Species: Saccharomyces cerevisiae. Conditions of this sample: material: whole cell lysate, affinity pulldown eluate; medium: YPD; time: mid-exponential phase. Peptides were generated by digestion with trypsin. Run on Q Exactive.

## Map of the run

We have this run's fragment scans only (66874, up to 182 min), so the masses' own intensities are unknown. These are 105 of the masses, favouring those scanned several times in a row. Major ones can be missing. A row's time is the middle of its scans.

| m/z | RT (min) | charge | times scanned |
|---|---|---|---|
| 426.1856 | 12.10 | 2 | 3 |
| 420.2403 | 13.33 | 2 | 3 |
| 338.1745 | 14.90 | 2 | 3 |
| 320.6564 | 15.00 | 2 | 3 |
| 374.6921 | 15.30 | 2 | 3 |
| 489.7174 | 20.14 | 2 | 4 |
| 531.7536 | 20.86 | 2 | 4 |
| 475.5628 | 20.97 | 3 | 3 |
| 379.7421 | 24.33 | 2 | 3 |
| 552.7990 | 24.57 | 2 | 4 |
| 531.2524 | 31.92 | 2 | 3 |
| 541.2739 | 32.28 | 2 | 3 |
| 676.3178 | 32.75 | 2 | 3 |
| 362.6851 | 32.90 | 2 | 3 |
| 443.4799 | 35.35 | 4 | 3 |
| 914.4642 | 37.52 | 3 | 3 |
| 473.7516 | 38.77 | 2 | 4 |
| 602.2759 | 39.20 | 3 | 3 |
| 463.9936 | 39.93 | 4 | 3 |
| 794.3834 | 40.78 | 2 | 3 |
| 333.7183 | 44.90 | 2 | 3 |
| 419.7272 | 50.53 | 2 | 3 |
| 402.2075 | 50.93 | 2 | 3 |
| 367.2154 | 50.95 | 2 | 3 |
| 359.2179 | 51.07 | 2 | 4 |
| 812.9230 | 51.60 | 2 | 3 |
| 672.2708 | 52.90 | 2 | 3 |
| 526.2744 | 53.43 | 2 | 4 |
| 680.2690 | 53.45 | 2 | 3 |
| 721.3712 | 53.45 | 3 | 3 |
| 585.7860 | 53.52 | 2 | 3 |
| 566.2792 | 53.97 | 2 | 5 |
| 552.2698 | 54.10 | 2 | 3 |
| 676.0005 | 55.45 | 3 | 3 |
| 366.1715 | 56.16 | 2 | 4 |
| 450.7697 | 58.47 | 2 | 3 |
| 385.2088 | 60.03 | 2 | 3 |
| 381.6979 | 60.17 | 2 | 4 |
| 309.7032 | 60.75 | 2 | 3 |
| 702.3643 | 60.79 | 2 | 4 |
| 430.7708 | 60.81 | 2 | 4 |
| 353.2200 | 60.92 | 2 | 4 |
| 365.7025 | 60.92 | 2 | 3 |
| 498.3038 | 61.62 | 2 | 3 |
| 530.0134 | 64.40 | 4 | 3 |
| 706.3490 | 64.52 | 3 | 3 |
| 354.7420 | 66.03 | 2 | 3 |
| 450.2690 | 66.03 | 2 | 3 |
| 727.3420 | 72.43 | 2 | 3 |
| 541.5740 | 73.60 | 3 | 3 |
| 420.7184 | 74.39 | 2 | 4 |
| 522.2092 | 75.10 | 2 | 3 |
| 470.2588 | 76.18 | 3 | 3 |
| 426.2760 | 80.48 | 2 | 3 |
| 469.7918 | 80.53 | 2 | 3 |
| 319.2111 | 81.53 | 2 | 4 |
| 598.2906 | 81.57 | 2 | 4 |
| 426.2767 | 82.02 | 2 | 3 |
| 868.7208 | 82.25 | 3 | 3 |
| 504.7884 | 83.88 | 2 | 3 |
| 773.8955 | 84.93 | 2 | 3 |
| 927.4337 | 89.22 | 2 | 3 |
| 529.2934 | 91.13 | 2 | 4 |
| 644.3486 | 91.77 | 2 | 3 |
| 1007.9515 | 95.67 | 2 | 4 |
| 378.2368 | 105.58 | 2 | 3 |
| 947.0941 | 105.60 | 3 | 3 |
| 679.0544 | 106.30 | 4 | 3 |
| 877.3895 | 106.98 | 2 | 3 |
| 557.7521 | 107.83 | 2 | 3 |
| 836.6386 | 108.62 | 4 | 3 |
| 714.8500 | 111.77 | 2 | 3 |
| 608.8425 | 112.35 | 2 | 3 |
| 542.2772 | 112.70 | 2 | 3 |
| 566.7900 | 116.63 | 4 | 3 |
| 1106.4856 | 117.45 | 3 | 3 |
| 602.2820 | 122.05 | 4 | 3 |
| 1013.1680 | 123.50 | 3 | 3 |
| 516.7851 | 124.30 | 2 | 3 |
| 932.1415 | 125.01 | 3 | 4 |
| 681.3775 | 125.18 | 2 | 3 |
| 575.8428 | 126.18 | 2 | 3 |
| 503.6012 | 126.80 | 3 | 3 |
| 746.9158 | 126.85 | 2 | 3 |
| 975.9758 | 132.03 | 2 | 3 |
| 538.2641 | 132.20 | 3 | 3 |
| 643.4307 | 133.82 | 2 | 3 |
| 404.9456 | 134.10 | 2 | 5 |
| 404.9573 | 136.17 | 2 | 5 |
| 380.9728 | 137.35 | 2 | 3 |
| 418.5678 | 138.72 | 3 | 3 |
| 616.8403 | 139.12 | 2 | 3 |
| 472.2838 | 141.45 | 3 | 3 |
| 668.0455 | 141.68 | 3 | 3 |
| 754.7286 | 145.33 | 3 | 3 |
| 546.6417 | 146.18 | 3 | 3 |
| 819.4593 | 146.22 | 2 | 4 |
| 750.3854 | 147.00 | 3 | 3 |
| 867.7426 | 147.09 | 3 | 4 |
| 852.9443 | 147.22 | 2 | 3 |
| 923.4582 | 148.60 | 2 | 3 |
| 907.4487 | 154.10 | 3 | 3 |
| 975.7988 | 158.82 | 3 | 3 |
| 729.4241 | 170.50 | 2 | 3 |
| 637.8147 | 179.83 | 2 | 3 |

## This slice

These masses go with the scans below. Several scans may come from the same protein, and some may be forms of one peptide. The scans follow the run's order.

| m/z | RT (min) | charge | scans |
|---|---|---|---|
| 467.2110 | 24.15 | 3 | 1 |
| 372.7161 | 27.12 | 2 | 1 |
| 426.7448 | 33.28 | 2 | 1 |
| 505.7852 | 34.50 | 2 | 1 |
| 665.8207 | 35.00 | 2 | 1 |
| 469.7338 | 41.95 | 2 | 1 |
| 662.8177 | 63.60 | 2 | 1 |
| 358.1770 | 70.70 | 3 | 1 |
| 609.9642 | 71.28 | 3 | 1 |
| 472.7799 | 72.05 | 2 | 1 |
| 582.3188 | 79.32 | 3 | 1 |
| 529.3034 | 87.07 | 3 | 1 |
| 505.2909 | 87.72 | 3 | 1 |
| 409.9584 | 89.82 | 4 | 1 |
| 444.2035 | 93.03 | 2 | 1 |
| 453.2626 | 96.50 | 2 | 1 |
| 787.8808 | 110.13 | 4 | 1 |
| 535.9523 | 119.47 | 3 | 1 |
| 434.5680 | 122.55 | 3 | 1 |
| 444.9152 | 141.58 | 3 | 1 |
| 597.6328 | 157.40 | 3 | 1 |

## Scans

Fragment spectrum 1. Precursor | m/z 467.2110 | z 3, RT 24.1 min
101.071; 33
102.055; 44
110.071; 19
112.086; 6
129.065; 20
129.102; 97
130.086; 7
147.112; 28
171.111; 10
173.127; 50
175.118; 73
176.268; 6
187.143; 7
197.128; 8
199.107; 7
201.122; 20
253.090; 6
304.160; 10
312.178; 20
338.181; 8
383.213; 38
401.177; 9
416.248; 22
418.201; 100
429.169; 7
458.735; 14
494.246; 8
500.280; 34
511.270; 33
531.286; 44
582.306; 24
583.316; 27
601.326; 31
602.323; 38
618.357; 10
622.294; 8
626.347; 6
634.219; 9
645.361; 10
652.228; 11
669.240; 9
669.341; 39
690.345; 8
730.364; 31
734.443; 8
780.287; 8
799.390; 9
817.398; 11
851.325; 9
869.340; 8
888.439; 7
Peak annotations: y3 418.20, y1 175.12, y4 531.29, a1 102.06, y5 602.32, imm Q 101.07, imm H 110.07, b6-H2O 652.23, y2 304.16, y3-NH3 401.18, b8-H2O 851.33, b7-H2O 780.29, b8 869.34, imm R-NH3 112.09
Top candidate: ENDHSSQAINER
Certainty: probable

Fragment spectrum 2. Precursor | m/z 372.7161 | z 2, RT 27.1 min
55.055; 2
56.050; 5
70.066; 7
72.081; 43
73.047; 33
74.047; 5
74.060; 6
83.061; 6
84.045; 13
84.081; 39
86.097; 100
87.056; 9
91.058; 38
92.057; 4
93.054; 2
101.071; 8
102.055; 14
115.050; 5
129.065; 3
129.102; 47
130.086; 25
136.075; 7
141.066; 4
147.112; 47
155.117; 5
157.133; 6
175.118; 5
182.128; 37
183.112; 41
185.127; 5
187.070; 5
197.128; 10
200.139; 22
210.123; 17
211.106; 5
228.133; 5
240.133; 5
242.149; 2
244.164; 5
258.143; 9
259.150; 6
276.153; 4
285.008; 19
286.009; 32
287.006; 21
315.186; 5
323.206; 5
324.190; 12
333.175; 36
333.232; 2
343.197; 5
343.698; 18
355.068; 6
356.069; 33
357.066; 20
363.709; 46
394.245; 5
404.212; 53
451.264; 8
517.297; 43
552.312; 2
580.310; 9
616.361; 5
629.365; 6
Peak annotations: imm L/I 86.10, y4 404.21, y1-H2O 129.10, y1 147.11, precursor-H2O++ 363.71, y5 517.30, imm V 72.08, imm K-NH3 84.08, y3 333.18, y1-NH3 130.09, a2 200.14, b2-H2O 210.12, imm E 102.06, imm E-H2O 84.05, b3-NH3 324.19, y2-H2O 258.14, b6-H2O 580.31, a1 101.07, b5-H2O 451.26, y5++ 259.15, internal LA-CO 157.13, internal LA 185.13, b4-H2O 394.25, b2 228.13, b3-H2O 323.21, b2-NH3 211.11, internal GE 187.07, y6 616.36, y2 276.15, internal AG 129.07, internal LAG 242.15
Top candidate: QVLAGEK
Certainty: secure

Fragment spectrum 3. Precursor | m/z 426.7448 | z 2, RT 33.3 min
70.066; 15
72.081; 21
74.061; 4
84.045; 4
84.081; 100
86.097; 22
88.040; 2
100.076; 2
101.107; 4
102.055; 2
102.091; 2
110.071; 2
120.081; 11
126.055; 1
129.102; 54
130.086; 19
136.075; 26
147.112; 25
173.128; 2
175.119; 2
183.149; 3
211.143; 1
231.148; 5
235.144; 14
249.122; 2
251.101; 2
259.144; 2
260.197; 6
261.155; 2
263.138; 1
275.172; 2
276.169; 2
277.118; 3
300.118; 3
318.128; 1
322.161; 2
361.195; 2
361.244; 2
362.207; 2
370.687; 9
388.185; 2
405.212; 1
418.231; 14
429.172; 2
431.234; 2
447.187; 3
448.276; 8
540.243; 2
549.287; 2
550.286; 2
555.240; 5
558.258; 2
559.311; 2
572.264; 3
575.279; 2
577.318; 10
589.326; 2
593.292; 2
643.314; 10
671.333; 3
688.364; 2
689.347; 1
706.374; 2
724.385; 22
Peak annotations: imm K-NH3 84.08, y1-H2O 129.10, y1 147.11, y6 724.39, imm L/I 86.10, y1-NH3 130.09, precursor-NH3++ 418.23, imm F 120.08, y5 577.32, y4 448.28, y2 260.20, a1 101.11, imm E-H2O 84.05, imm T 74.06, internal EST-H2O 300.12, y3 361.24, b5 593.29, y5-H2O 559.31, b6 706.37, b2 276.17, b3-NH3 388.19, imm E 102.06, b2-NH3 259.14, b6-H2O 688.36, b5-H2O 575.28, b3 405.21, internal EST 318.13, b6-NH3 689.35
Top candidate: KFESTLK
Certainty: secure

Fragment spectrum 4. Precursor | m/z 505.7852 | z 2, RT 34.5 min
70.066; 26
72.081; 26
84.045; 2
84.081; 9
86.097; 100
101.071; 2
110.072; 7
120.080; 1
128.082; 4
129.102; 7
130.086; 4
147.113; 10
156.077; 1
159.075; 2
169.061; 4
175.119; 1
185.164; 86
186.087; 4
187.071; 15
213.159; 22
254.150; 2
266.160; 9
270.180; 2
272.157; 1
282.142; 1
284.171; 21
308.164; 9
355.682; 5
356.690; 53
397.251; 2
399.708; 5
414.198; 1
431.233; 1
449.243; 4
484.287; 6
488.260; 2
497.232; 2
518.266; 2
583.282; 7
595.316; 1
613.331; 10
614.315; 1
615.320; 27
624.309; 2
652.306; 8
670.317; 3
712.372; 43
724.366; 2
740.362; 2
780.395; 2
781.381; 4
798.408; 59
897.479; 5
Peak annotations: imm L/I 86.10, a2 185.16, y7 798.41, imm V 72.08, b2 213.16, y2 284.17, y5 613.33, y1 147.11, imm K-NH3 84.08, y2-H2O 266.16, imm H 110.07, y1-H2O 129.10, y4 484.29, y7++ 399.71, y8 897.48, y8++ 449.24, y1-NH3 130.09, y7-NH3 781.38, internal GQ 186.09, y7-H2O 780.40, b3 270.18, y6-NH3 724.37, y3 397.25, imm Q 101.07, imm E-H2O 84.05, b6 614.32, internal VGQE 414.20, y5-H2O 595.32
Top candidate: LVGQESIHK
Certainty: secure
Probable co-eluting peptide: EGIPPSQQR/2 at m/z 506.26, with y1 175.12, b2 187.07, y3 431.23, y4 518.27, y5 615.32, y6 712.37

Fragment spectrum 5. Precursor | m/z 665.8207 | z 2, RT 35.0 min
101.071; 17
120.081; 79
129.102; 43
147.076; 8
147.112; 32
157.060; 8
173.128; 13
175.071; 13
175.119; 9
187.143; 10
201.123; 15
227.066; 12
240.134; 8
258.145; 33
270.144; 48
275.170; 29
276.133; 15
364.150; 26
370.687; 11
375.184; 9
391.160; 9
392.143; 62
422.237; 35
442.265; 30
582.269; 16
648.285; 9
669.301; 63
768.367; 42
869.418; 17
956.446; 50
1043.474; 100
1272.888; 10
Peak annotations: y11 1043.47, y7 669.30, y10 956.45, b3-H2O 270.14, y1-H2O 129.10, y8 768.37, y1 147.11, y9 869.42, y6 582.27, internal SI 201.12, internal SI-CO 173.13, b2 175.07, b4 375.18, b2-H2O 157.06, a2 147.08
Top candidate: SSISSTVSSSSSSK
Certainty: secure

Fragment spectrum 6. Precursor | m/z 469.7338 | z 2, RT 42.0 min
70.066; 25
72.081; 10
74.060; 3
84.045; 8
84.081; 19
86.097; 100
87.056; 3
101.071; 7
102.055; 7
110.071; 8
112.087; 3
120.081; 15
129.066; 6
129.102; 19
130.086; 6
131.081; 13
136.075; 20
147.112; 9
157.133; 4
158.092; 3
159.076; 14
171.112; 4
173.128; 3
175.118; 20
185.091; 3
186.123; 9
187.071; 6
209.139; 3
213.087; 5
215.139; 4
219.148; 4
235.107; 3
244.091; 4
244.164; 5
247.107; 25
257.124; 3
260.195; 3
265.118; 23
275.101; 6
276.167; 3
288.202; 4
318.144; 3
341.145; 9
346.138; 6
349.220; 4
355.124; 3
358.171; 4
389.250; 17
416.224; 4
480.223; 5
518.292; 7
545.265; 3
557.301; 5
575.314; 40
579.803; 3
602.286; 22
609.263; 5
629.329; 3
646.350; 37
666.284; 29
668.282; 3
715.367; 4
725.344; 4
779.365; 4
Peak annotations: imm L/I 86.10, y5 575.31, y6 646.35, a2 265.12, y1 175.12, imm Y 136.08, y3 389.25, internal GE-CO 159.08, imm E-H2O 84.05, a1 102.06, y4 518.29, internal AG-CO 101.07, internal AG 129.07, b2-H2O 275.10, b3-H2O 346.14, internal GE 187.07, y5-H2O 557.30, internal TL 215.14, y2 288.20, imm T 74.06, internal YA 235.11, y6-NH3 629.33, imm R-NH3 112.09, y1-NH3 158.09
Top candidate: EYAGETLR
Certainty: secure

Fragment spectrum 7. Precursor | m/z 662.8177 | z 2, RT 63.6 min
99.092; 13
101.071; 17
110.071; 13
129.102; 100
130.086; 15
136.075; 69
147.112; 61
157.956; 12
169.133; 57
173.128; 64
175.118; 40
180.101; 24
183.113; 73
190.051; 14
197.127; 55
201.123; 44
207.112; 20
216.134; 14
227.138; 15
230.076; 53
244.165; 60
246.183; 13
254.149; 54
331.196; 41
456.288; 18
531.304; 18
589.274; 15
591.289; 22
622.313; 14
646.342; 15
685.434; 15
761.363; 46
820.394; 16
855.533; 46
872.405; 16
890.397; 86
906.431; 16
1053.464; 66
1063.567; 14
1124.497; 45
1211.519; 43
Peak annotations: y1-H2O 129.10, y8 890.40, b2-H2O 183.11, imm Y 136.08, y9 1053.46, a2 173.13, y1 147.11, y2 244.17, b3-H2O 254.15, y7 761.36, y10 1124.50, b2 201.12, y11 1211.52, y3 331.20, y5 531.30, y8-H2O 872.41, y6 646.34, y1-NH3 130.09, y2-NH3 227.14
Top candidate: LSAYEDDSLSPK
Certainty: secure

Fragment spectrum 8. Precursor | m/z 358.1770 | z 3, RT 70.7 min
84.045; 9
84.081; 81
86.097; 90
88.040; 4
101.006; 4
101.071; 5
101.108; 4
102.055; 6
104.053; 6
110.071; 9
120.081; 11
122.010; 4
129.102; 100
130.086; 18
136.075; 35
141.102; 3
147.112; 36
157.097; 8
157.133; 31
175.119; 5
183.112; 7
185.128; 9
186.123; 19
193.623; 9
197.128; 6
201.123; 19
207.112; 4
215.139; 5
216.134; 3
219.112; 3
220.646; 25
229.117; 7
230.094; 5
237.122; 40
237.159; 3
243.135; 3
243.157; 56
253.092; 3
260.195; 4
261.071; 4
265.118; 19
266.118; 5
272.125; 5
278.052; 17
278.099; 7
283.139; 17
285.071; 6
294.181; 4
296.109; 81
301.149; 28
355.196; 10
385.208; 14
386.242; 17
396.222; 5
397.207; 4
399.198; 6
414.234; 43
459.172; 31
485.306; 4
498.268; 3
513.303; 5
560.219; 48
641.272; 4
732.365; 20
Peak annotations: y1-H2O 129.10, imm L/I 86.10, imm K-NH3 84.08, y2 296.11, y4 560.22, b4 414.23, internal TY-CO 237.12, y1 147.11, imm Y 136.08, y3 459.17, b3 301.15, internal VT 201.12, internal TY 265.12, b2 186.12, y1-NH3 130.09, b3-H2O 283.14, internal DL 229.12, internal VT-H2O 183.11, y2-H2O 278.10, b4-H2O 396.22, b5 513.30, imm K 101.11, imm D 88.04, a5 485.31, b4-NH3 397.21, y5-H2O 641.27
Top candidate: GKDLVTYC(mmts)K
Certainty: secure

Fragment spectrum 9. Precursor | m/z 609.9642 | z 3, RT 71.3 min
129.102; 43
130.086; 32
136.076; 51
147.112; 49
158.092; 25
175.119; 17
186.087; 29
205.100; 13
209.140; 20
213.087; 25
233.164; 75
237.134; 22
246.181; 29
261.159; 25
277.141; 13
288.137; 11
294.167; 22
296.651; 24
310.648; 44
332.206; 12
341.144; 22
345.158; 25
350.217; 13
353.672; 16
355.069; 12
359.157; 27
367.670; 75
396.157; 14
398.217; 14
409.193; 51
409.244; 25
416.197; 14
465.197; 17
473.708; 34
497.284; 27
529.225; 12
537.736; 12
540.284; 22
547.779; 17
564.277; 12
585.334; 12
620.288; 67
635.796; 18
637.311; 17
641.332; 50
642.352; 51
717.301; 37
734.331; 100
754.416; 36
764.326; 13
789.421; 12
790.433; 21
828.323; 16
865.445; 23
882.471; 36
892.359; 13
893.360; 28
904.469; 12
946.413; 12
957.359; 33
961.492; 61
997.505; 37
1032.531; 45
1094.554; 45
Peak annotations: b6 734.33, b6++ 367.67, b5 620.29, imm Y 136.08, b3 409.19, y5 641.33, y1 147.11, y9 1094.55, b5++ 310.65, y1-H2O 129.10, b6-NH3 717.30, y8 997.51, y7 882.47, y6 754.42, b8++ 473.71, y1-NH3 130.09, y2 246.18, b6-NH3++ 359.16, y3 409.24, internal DP 213.09, y7-NH3 865.45, b2 294.17, y4 540.28, internal PDQ 341.14, b11-H2O++ 635.80, b8-NH3++ 465.20, y9++ 547.78, b7++ 416.20, internal TMY 396.16, b2-NH3 277.14, b3++ 205.10, b9-NH3++ 529.23, y14+++ 564.28, b8 946.41, b9++ 537.74
Top candidate: HRDPNNPDQLTMYVK
Certainty: secure

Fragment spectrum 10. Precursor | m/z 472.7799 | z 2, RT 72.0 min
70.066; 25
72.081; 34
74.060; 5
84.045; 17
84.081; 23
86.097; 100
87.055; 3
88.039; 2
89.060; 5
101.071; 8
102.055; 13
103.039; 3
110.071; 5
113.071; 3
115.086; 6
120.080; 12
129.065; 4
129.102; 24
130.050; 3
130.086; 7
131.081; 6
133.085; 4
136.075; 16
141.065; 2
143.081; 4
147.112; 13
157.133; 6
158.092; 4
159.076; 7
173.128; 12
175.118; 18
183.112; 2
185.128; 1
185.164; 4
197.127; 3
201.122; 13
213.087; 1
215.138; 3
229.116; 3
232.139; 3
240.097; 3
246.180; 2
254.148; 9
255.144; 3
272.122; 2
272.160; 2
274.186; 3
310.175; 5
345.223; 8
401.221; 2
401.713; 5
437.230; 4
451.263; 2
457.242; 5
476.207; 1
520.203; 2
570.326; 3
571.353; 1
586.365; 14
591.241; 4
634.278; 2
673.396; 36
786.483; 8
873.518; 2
Peak annotations: imm L/I 86.10, y6 673.40, imm V 72.08, y1 175.12, imm Q-NH3 84.05, y5 586.37, internal SL 201.12, internal SL-CO 173.13, b3-H2O 254.15, y3 345.22, imm Q 101.07, y7 786.48, b2 159.08, a2 131.08, y1-NH3 158.09, y2 274.19, b3 272.16, y8 873.52, internal SL-H2O 183.11, b2-H2O 141.07
Top candidate: ASLSLQAVR
Certainty: secure

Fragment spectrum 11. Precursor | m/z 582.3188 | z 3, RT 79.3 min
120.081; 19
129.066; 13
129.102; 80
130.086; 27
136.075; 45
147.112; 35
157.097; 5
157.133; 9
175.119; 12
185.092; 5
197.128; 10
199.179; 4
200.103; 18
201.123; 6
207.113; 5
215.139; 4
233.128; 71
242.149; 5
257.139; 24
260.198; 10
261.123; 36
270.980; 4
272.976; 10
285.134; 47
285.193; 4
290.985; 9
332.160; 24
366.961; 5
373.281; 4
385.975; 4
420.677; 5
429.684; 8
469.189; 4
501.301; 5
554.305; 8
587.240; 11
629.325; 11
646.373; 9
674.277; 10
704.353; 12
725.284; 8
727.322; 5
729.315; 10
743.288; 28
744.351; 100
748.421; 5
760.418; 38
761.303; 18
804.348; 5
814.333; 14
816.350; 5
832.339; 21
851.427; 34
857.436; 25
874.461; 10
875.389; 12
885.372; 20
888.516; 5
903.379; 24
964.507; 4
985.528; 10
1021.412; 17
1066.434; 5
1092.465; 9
Peak annotations: b6 744.35, y1-H2O 129.10, y7 760.42, y1 147.11, y1-NH3 130.09, b7 857.44, b5 629.33, b8 985.53, y2 260.20, y6 646.37, y8 888.52, b6-NH3 727.32, y9++ 501.30, y3 373.28
Top candidate: RLETEDIKNTGDLLK
Certainty: secure
Probable co-eluting peptide: GAAIFNENLSK/2 at m/z 582.31, with b2 129.07, b3 200.10, y6 704.35, y7 851.43, y8 964.51

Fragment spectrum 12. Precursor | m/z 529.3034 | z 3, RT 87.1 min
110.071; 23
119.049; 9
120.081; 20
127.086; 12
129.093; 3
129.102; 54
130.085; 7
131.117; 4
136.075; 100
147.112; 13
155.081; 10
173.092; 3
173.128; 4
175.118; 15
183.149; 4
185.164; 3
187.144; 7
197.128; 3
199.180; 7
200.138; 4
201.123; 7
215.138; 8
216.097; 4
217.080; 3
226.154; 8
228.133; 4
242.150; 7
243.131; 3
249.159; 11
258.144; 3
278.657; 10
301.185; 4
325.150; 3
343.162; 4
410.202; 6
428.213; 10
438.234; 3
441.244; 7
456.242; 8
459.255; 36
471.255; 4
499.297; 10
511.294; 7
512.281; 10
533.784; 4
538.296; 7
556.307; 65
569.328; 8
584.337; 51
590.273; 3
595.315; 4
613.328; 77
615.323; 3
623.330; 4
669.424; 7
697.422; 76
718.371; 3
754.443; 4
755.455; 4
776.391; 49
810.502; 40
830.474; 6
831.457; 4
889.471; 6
Peak annotations: imm Y 136.08, y7 613.33, b7 697.42, y6 556.31, y1-H2O 129.10, b6 584.34, y8 776.39, b8 810.50, y5 459.26, y1 147.11, internal GP-CO 127.09, y6++ 278.66, internal GP 155.08, b2 226.15, internal PTSGIL 569.33, internal PTSGI 456.24, a7 669.42, y1-NH3 130.09, y6-H2O 538.30, y5-H2O 441.24, internal PPGTG 410.20, y9 889.47, b5 471.26, y7-H2O 595.32, internal GTG 216.10, internal PTSG 343.16, y4-NH3++ 173.09, internal SGI 258.14
Top candidate: KPTSGILLYGPPGTGK
Certainty: secure

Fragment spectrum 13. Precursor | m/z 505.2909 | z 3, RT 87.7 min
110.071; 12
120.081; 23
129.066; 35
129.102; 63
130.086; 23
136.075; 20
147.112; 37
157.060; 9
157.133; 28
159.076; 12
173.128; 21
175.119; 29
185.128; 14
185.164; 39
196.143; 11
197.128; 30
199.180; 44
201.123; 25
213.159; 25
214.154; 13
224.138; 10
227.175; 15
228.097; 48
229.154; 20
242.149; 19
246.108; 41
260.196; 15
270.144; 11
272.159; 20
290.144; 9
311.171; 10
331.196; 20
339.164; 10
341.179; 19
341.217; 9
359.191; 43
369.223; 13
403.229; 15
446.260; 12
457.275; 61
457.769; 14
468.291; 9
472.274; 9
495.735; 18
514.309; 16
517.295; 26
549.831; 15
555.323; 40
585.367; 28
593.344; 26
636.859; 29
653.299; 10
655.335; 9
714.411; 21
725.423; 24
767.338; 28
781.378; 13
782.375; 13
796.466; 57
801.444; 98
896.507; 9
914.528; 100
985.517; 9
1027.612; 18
Peak annotations: y8 914.53, y7 801.44, y1-H2O 129.10, y4 457.28, internal SSA-H2O 228.10, internal ALSS 359.19, internal SSA 246.11, y1 147.11, b2 129.07, y12++ 636.86, y5 585.37, y11++ 593.34, y1-NH3 130.09, y6 714.41, y2-NH3 229.15, internal ALS 272.16, b3 242.15, y9 1027.61, y9++ 514.31, y10++ 549.83, y8++ 457.77, a3 214.15, b3-H2O 224.14, b4-H2O 311.17
Top candidate: GALSSAILSEKPNVK
Certainty: secure

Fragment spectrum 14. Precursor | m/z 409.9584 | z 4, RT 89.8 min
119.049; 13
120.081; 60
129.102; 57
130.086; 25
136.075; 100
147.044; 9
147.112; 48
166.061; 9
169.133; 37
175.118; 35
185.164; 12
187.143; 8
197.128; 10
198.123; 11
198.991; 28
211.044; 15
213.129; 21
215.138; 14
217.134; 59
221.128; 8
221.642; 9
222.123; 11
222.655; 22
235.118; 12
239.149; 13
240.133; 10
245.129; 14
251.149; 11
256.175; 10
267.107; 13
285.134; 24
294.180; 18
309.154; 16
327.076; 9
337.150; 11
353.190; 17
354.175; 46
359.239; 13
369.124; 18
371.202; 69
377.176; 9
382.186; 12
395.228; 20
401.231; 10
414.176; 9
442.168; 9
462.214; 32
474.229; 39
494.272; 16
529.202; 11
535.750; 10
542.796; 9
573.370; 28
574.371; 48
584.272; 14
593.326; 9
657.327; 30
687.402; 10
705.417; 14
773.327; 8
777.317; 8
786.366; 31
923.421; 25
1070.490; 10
Peak annotations: b3 371.20, b2-H2O++ 120.08, y1-H2O 129.10, y1 147.11, b3-NH3 354.18, y7++ 462.21, y6 786.37, y5 657.33, y7 923.42, y1-NH3 130.09, y3 395.23, y2 294.18, b3-H2O 353.19, y9++ 584.27, b2-H2O 239.15, internal PFH 382.19, internal HEFD 529.20, b2-NH3 240.13, y8++ 535.75, y8 1070.49, internal FHE 414.18, internal PFHEFD 773.33
Top candidate: KQNVPFHEFDTFK
Certainty: secure

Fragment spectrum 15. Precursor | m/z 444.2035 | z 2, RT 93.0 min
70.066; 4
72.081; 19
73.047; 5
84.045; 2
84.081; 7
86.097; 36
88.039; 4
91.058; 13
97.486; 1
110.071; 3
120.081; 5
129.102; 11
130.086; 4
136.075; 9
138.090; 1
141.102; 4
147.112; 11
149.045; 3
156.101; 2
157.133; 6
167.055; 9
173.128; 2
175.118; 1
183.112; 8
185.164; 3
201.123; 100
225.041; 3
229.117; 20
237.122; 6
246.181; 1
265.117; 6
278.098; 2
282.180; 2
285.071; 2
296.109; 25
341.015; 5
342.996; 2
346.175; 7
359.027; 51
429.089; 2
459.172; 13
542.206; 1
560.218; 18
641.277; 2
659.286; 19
Compared with scan 8, this peptide measures about 185.12 Da lighter. Shared peaks include scan 8's y1, y2, y3 and y4. Moved by the same mass: that scan's b4 to 229.12 (b2 here).
Peak annotations: a2 201.12, imm L/I 86.10, y2 296.11, b2 229.12, imm V 72.08, y5 659.29, y4 560.22, y3 459.17, y1 147.11, y1-H2O 129.10, imm Y 136.08, imm K-NH3 84.08, internal TY 265.12, internal TY-CO 237.12, y1-NH3 130.09, a1 88.04, y2-H2O 278.10, y5-H2O 641.28, y4-H2O 542.21
Top candidate: DLVTYC(mmts)K
Certainty: secure

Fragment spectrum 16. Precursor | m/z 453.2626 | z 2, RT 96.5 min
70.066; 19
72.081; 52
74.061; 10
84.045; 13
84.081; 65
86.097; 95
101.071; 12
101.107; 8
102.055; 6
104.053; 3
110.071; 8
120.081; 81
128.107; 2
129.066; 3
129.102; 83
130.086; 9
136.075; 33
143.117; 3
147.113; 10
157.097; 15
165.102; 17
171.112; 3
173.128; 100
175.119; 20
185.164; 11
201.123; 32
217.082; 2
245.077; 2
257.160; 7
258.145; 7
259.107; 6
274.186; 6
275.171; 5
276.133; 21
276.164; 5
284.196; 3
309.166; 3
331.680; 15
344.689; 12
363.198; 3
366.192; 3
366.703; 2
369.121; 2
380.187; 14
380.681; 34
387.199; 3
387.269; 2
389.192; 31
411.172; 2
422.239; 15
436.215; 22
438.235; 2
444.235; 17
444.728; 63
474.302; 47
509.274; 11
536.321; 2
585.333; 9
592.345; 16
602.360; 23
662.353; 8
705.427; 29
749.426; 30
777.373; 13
Peak annotations: imm L/I 86.10, a2 129.10, imm F 120.08, imm V 72.08, y4 474.30, y6 749.43, y5 602.36, y1 175.12, b2 157.10, imm Q-NH3 84.05, imm Q 101.07, y5-NH3 585.33, y2-NH3 257.16, y2 274.19, y6-NH3++ 366.70, y3 387.27
Top candidate: GVFQSLVR
Certainty: secure

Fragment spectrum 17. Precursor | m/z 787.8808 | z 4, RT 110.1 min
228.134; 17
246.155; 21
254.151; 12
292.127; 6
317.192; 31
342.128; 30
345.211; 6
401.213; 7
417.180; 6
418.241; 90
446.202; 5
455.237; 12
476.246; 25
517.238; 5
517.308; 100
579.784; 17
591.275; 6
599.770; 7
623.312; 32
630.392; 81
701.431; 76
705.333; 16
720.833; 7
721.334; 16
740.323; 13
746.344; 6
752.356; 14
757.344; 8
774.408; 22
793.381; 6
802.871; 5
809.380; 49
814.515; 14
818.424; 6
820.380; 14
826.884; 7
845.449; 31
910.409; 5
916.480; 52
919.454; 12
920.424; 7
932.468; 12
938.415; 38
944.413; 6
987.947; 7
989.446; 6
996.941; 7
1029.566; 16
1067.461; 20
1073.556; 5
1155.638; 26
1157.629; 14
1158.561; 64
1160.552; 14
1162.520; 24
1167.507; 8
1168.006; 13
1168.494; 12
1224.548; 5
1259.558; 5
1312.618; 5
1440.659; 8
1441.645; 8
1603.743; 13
Peak annotations: y5 517.31, y4 418.24, y6 630.39, y7 701.43, y3 317.19, internal PDE 342.13, y11 1155.64, y2 246.16, b13++ isotope 721.33, y8 814.52, y22-H2O++ 1160.55, b21++ isotope 1168.01, b21++ 1167.51, b13 1440.66, b13++ 720.83, y4-NH3 401.21, b11++ 599.77, b18++ 996.94, internal YQ 292.13, b7-NH3 793.38, b17-H2O++ 944.41, b23++ 1259.56
Top candidate: KTHNESIGEDSIEYQSSSPDELALVTAAR at M+1
Certainty: probable

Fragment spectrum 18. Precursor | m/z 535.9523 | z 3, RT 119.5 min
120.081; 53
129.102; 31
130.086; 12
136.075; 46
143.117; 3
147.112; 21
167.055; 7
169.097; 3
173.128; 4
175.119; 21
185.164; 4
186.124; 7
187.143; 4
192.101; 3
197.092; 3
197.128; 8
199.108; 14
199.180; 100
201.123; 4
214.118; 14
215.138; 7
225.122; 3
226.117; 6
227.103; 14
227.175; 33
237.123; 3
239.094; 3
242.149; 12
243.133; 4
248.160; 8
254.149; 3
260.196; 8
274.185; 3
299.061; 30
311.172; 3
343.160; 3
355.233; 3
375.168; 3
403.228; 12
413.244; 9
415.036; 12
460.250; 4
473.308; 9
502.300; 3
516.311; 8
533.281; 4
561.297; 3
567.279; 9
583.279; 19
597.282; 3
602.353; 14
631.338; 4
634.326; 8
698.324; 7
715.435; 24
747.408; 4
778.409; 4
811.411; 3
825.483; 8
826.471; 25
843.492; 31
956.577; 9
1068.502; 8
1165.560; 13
Peak annotations: a2 199.18, b2 227.18, y1-H2O 129.10, y1 147.11, y10++ 583.28, y10 1165.56, y1-NH3 130.09, y2 248.16, y9 1068.50, internal VNP 311.17
Top candidate: LIVNPSEC(mmts)DKLVTK at M+1
Certainty: favoured

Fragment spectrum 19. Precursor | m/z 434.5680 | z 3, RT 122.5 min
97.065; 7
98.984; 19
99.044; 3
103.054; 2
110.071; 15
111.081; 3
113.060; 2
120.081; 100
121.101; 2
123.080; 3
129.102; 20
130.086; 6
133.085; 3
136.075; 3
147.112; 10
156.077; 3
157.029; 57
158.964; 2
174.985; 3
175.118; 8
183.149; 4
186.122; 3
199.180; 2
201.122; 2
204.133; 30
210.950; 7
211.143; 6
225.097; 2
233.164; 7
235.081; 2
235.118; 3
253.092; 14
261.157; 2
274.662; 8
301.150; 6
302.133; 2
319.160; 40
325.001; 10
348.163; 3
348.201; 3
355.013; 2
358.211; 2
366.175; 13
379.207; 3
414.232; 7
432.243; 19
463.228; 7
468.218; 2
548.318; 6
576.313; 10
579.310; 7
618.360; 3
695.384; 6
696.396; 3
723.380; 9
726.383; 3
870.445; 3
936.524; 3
Peak annotations: imm F 120.08, y3 319.16, y2 204.13, y1-H2O 129.10, y4 432.24, imm H 110.07, internal DH 253.09, b3 366.18, y1 147.11, b5 576.31, b6 723.38, internal LF-CO 233.16, y5 579.31, b4 463.23, y4-H2O 414.23, a6 695.38, a5 548.32, y1-NH3 130.09, y3-H2O 301.15, internal PL 211.14, internal PL-CO 183.15, internal PLFFL 618.36, b7 870.45, y8 936.52, internal HP 235.12, b3-H2O 348.16, y6 726.38, internal HPL 348.20, y2-H2O 186.12, internal DH-CO 225.10, a2 201.12, y3-NH3 302.13, internal PLF 358.21, internal LF 261.16
Top candidate: LDHPLFFLN(deam)GK
Certainty: secure

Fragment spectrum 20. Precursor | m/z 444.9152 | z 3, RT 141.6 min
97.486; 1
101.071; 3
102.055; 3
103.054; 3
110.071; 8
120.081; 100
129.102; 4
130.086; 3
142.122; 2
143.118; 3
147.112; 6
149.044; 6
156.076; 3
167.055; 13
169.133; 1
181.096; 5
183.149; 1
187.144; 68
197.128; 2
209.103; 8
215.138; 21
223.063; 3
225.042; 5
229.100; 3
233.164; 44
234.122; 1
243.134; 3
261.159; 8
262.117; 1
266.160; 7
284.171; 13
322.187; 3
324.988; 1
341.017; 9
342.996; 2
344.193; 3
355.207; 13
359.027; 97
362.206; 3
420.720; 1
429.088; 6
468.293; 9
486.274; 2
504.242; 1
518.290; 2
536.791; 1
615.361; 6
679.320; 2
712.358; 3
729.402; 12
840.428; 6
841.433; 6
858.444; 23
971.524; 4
Peak annotations: imm F 120.08, internal IT-CO 187.14, a2 233.16, y7 858.44, internal IT 215.14, y3 355.21, y2 284.17, y6 729.40, y4 468.29, internal AH 209.10, imm H 110.07, b2 261.16, y2-H2O 266.16, y7-H2O isotope 841.43, y7-H2O 840.43, y1 147.11, y5 615.36, y1-H2O 129.10, y8 971.52, y1-NH3 130.09, b3 362.21, b3-H2O 344.19, internal LAH 322.19, imm E 102.06, internal LE 243.13, internal IT-H2O 197.13, internal NF 262.12, y9++ 536.79, internal NF-CO 234.12, internal LENF 504.24, y7-H2O++ 420.72
Top candidate: FITLENFLAHK
Certainty: secure

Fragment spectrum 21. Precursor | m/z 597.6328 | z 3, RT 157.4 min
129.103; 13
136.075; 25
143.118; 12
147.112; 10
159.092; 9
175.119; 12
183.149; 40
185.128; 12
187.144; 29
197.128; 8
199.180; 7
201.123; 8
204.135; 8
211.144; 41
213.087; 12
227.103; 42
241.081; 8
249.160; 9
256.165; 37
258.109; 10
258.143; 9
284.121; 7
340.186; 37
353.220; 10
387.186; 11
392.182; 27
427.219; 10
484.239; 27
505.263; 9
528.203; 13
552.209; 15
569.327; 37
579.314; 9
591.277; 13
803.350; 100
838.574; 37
Peak annotations: y6 803.35, internal EIP 340.19, b3 392.18, imm Y 136.08, y4 591.28, internal PDWE 528.20, y1-H2O 129.10, y3-H2O 387.19, y1 147.11, imm W 159.09, b4 505.26, a2 249.16, y2-H2O 258.14
Top candidate: LYDILQEIPDWEEK
Certainty: probable

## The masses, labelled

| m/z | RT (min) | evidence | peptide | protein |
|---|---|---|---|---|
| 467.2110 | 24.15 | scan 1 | ENDHSSQAINER | UTP22 |
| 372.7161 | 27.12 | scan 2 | QVLAGEK | PYP1 |
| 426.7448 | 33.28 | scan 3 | KFESTLK | PYP1 |
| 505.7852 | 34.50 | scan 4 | LVGQESIHK | PYP1 |
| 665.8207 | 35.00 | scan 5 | SSISSTVSSSSSSK | ALK1 |
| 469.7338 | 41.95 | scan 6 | EYAGETLR | UTP22 |
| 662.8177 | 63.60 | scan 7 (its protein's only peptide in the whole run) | LSAYEDDSLSPK | TTI1 (rests on one peptide) |
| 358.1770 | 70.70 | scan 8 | GKDLVTYC(mmts)K | PYP1 |
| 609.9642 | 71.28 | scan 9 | HRDPNNPDQLTMYVK | FRE1 |
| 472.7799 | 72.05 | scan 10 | ASLSLQAVR | DNF3 |
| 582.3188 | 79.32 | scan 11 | RLETEDIKNTGDLLK | ALK1 |
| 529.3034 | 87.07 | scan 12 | KPTSGILLYGPPGTGK | VPS4 |
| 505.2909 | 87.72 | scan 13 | GALSSAILSEKPNVK | VPS4 |
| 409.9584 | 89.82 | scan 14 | KQNVPFHEFDTFK | PYP1 |
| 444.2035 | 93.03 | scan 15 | DLVTYC(mmts)K | PYP1 |
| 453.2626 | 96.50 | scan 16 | GVFQSLVR | FRE1 |
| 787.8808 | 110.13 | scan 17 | KTHNESIGEDSIEYQSSSPDELALVTAAR at M+1 | DNF3 |
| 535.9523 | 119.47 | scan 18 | LIVNPSEC(mmts)DKLVTK at M+1 (uncertain) | UTP22, if the peptide is right |
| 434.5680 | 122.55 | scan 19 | LDHPLFFLN(deam)GK | ALK1 |
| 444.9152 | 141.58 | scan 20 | FITLENFLAHK | UTP22 |
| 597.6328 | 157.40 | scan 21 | LYDILQEIPDWEEK | UTP22 |

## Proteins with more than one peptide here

- Scans 1, 6, 20 and 21: 4 peptides of U3 small nucleolar RNA-associated protein 22 (UTP22, P53254). These scans cover residues 37-48, 131-144, 490-497 and 555-565 of its 1237 residues. Scan 18 may belong here too.
- Scans 2, 3, 4, 8, 14 and 15: 6 peptides of Polyol phosphate phosphatase PYP1 (PYP1, P53981). These scans cover residues 112-120, 160-166, 198-219 and 227-233 of its 241 residues.
- Scans 5, 11 and 19: 3 peptides of Serine/threonine-protein kinase Haspin homolog ALK1 (ALK1, P43633). These scans cover residues 257-270, 645-655 and 743-757 of its 760 residues.
- Scans 9 and 16: 2 peptides of Ferric/cupric reductase transmembrane component 1 (FRE1, P32791). These scans cover residues 320-327 and 471-485 of its 686 residues.
- Scans 10 and 17: 2 peptides of Probable phospholipid-transporting ATPase DNF3 (DNF3, Q12674). These scans cover residues 745-773 and 907-915 of its 1656 residues.
- Scans 12 and 13: 2 peptides of Vacuolar protein sorting-associated protein 4 (VPS4, P52917). These scans cover residues 117-131 and 164-179 of its 437 residues.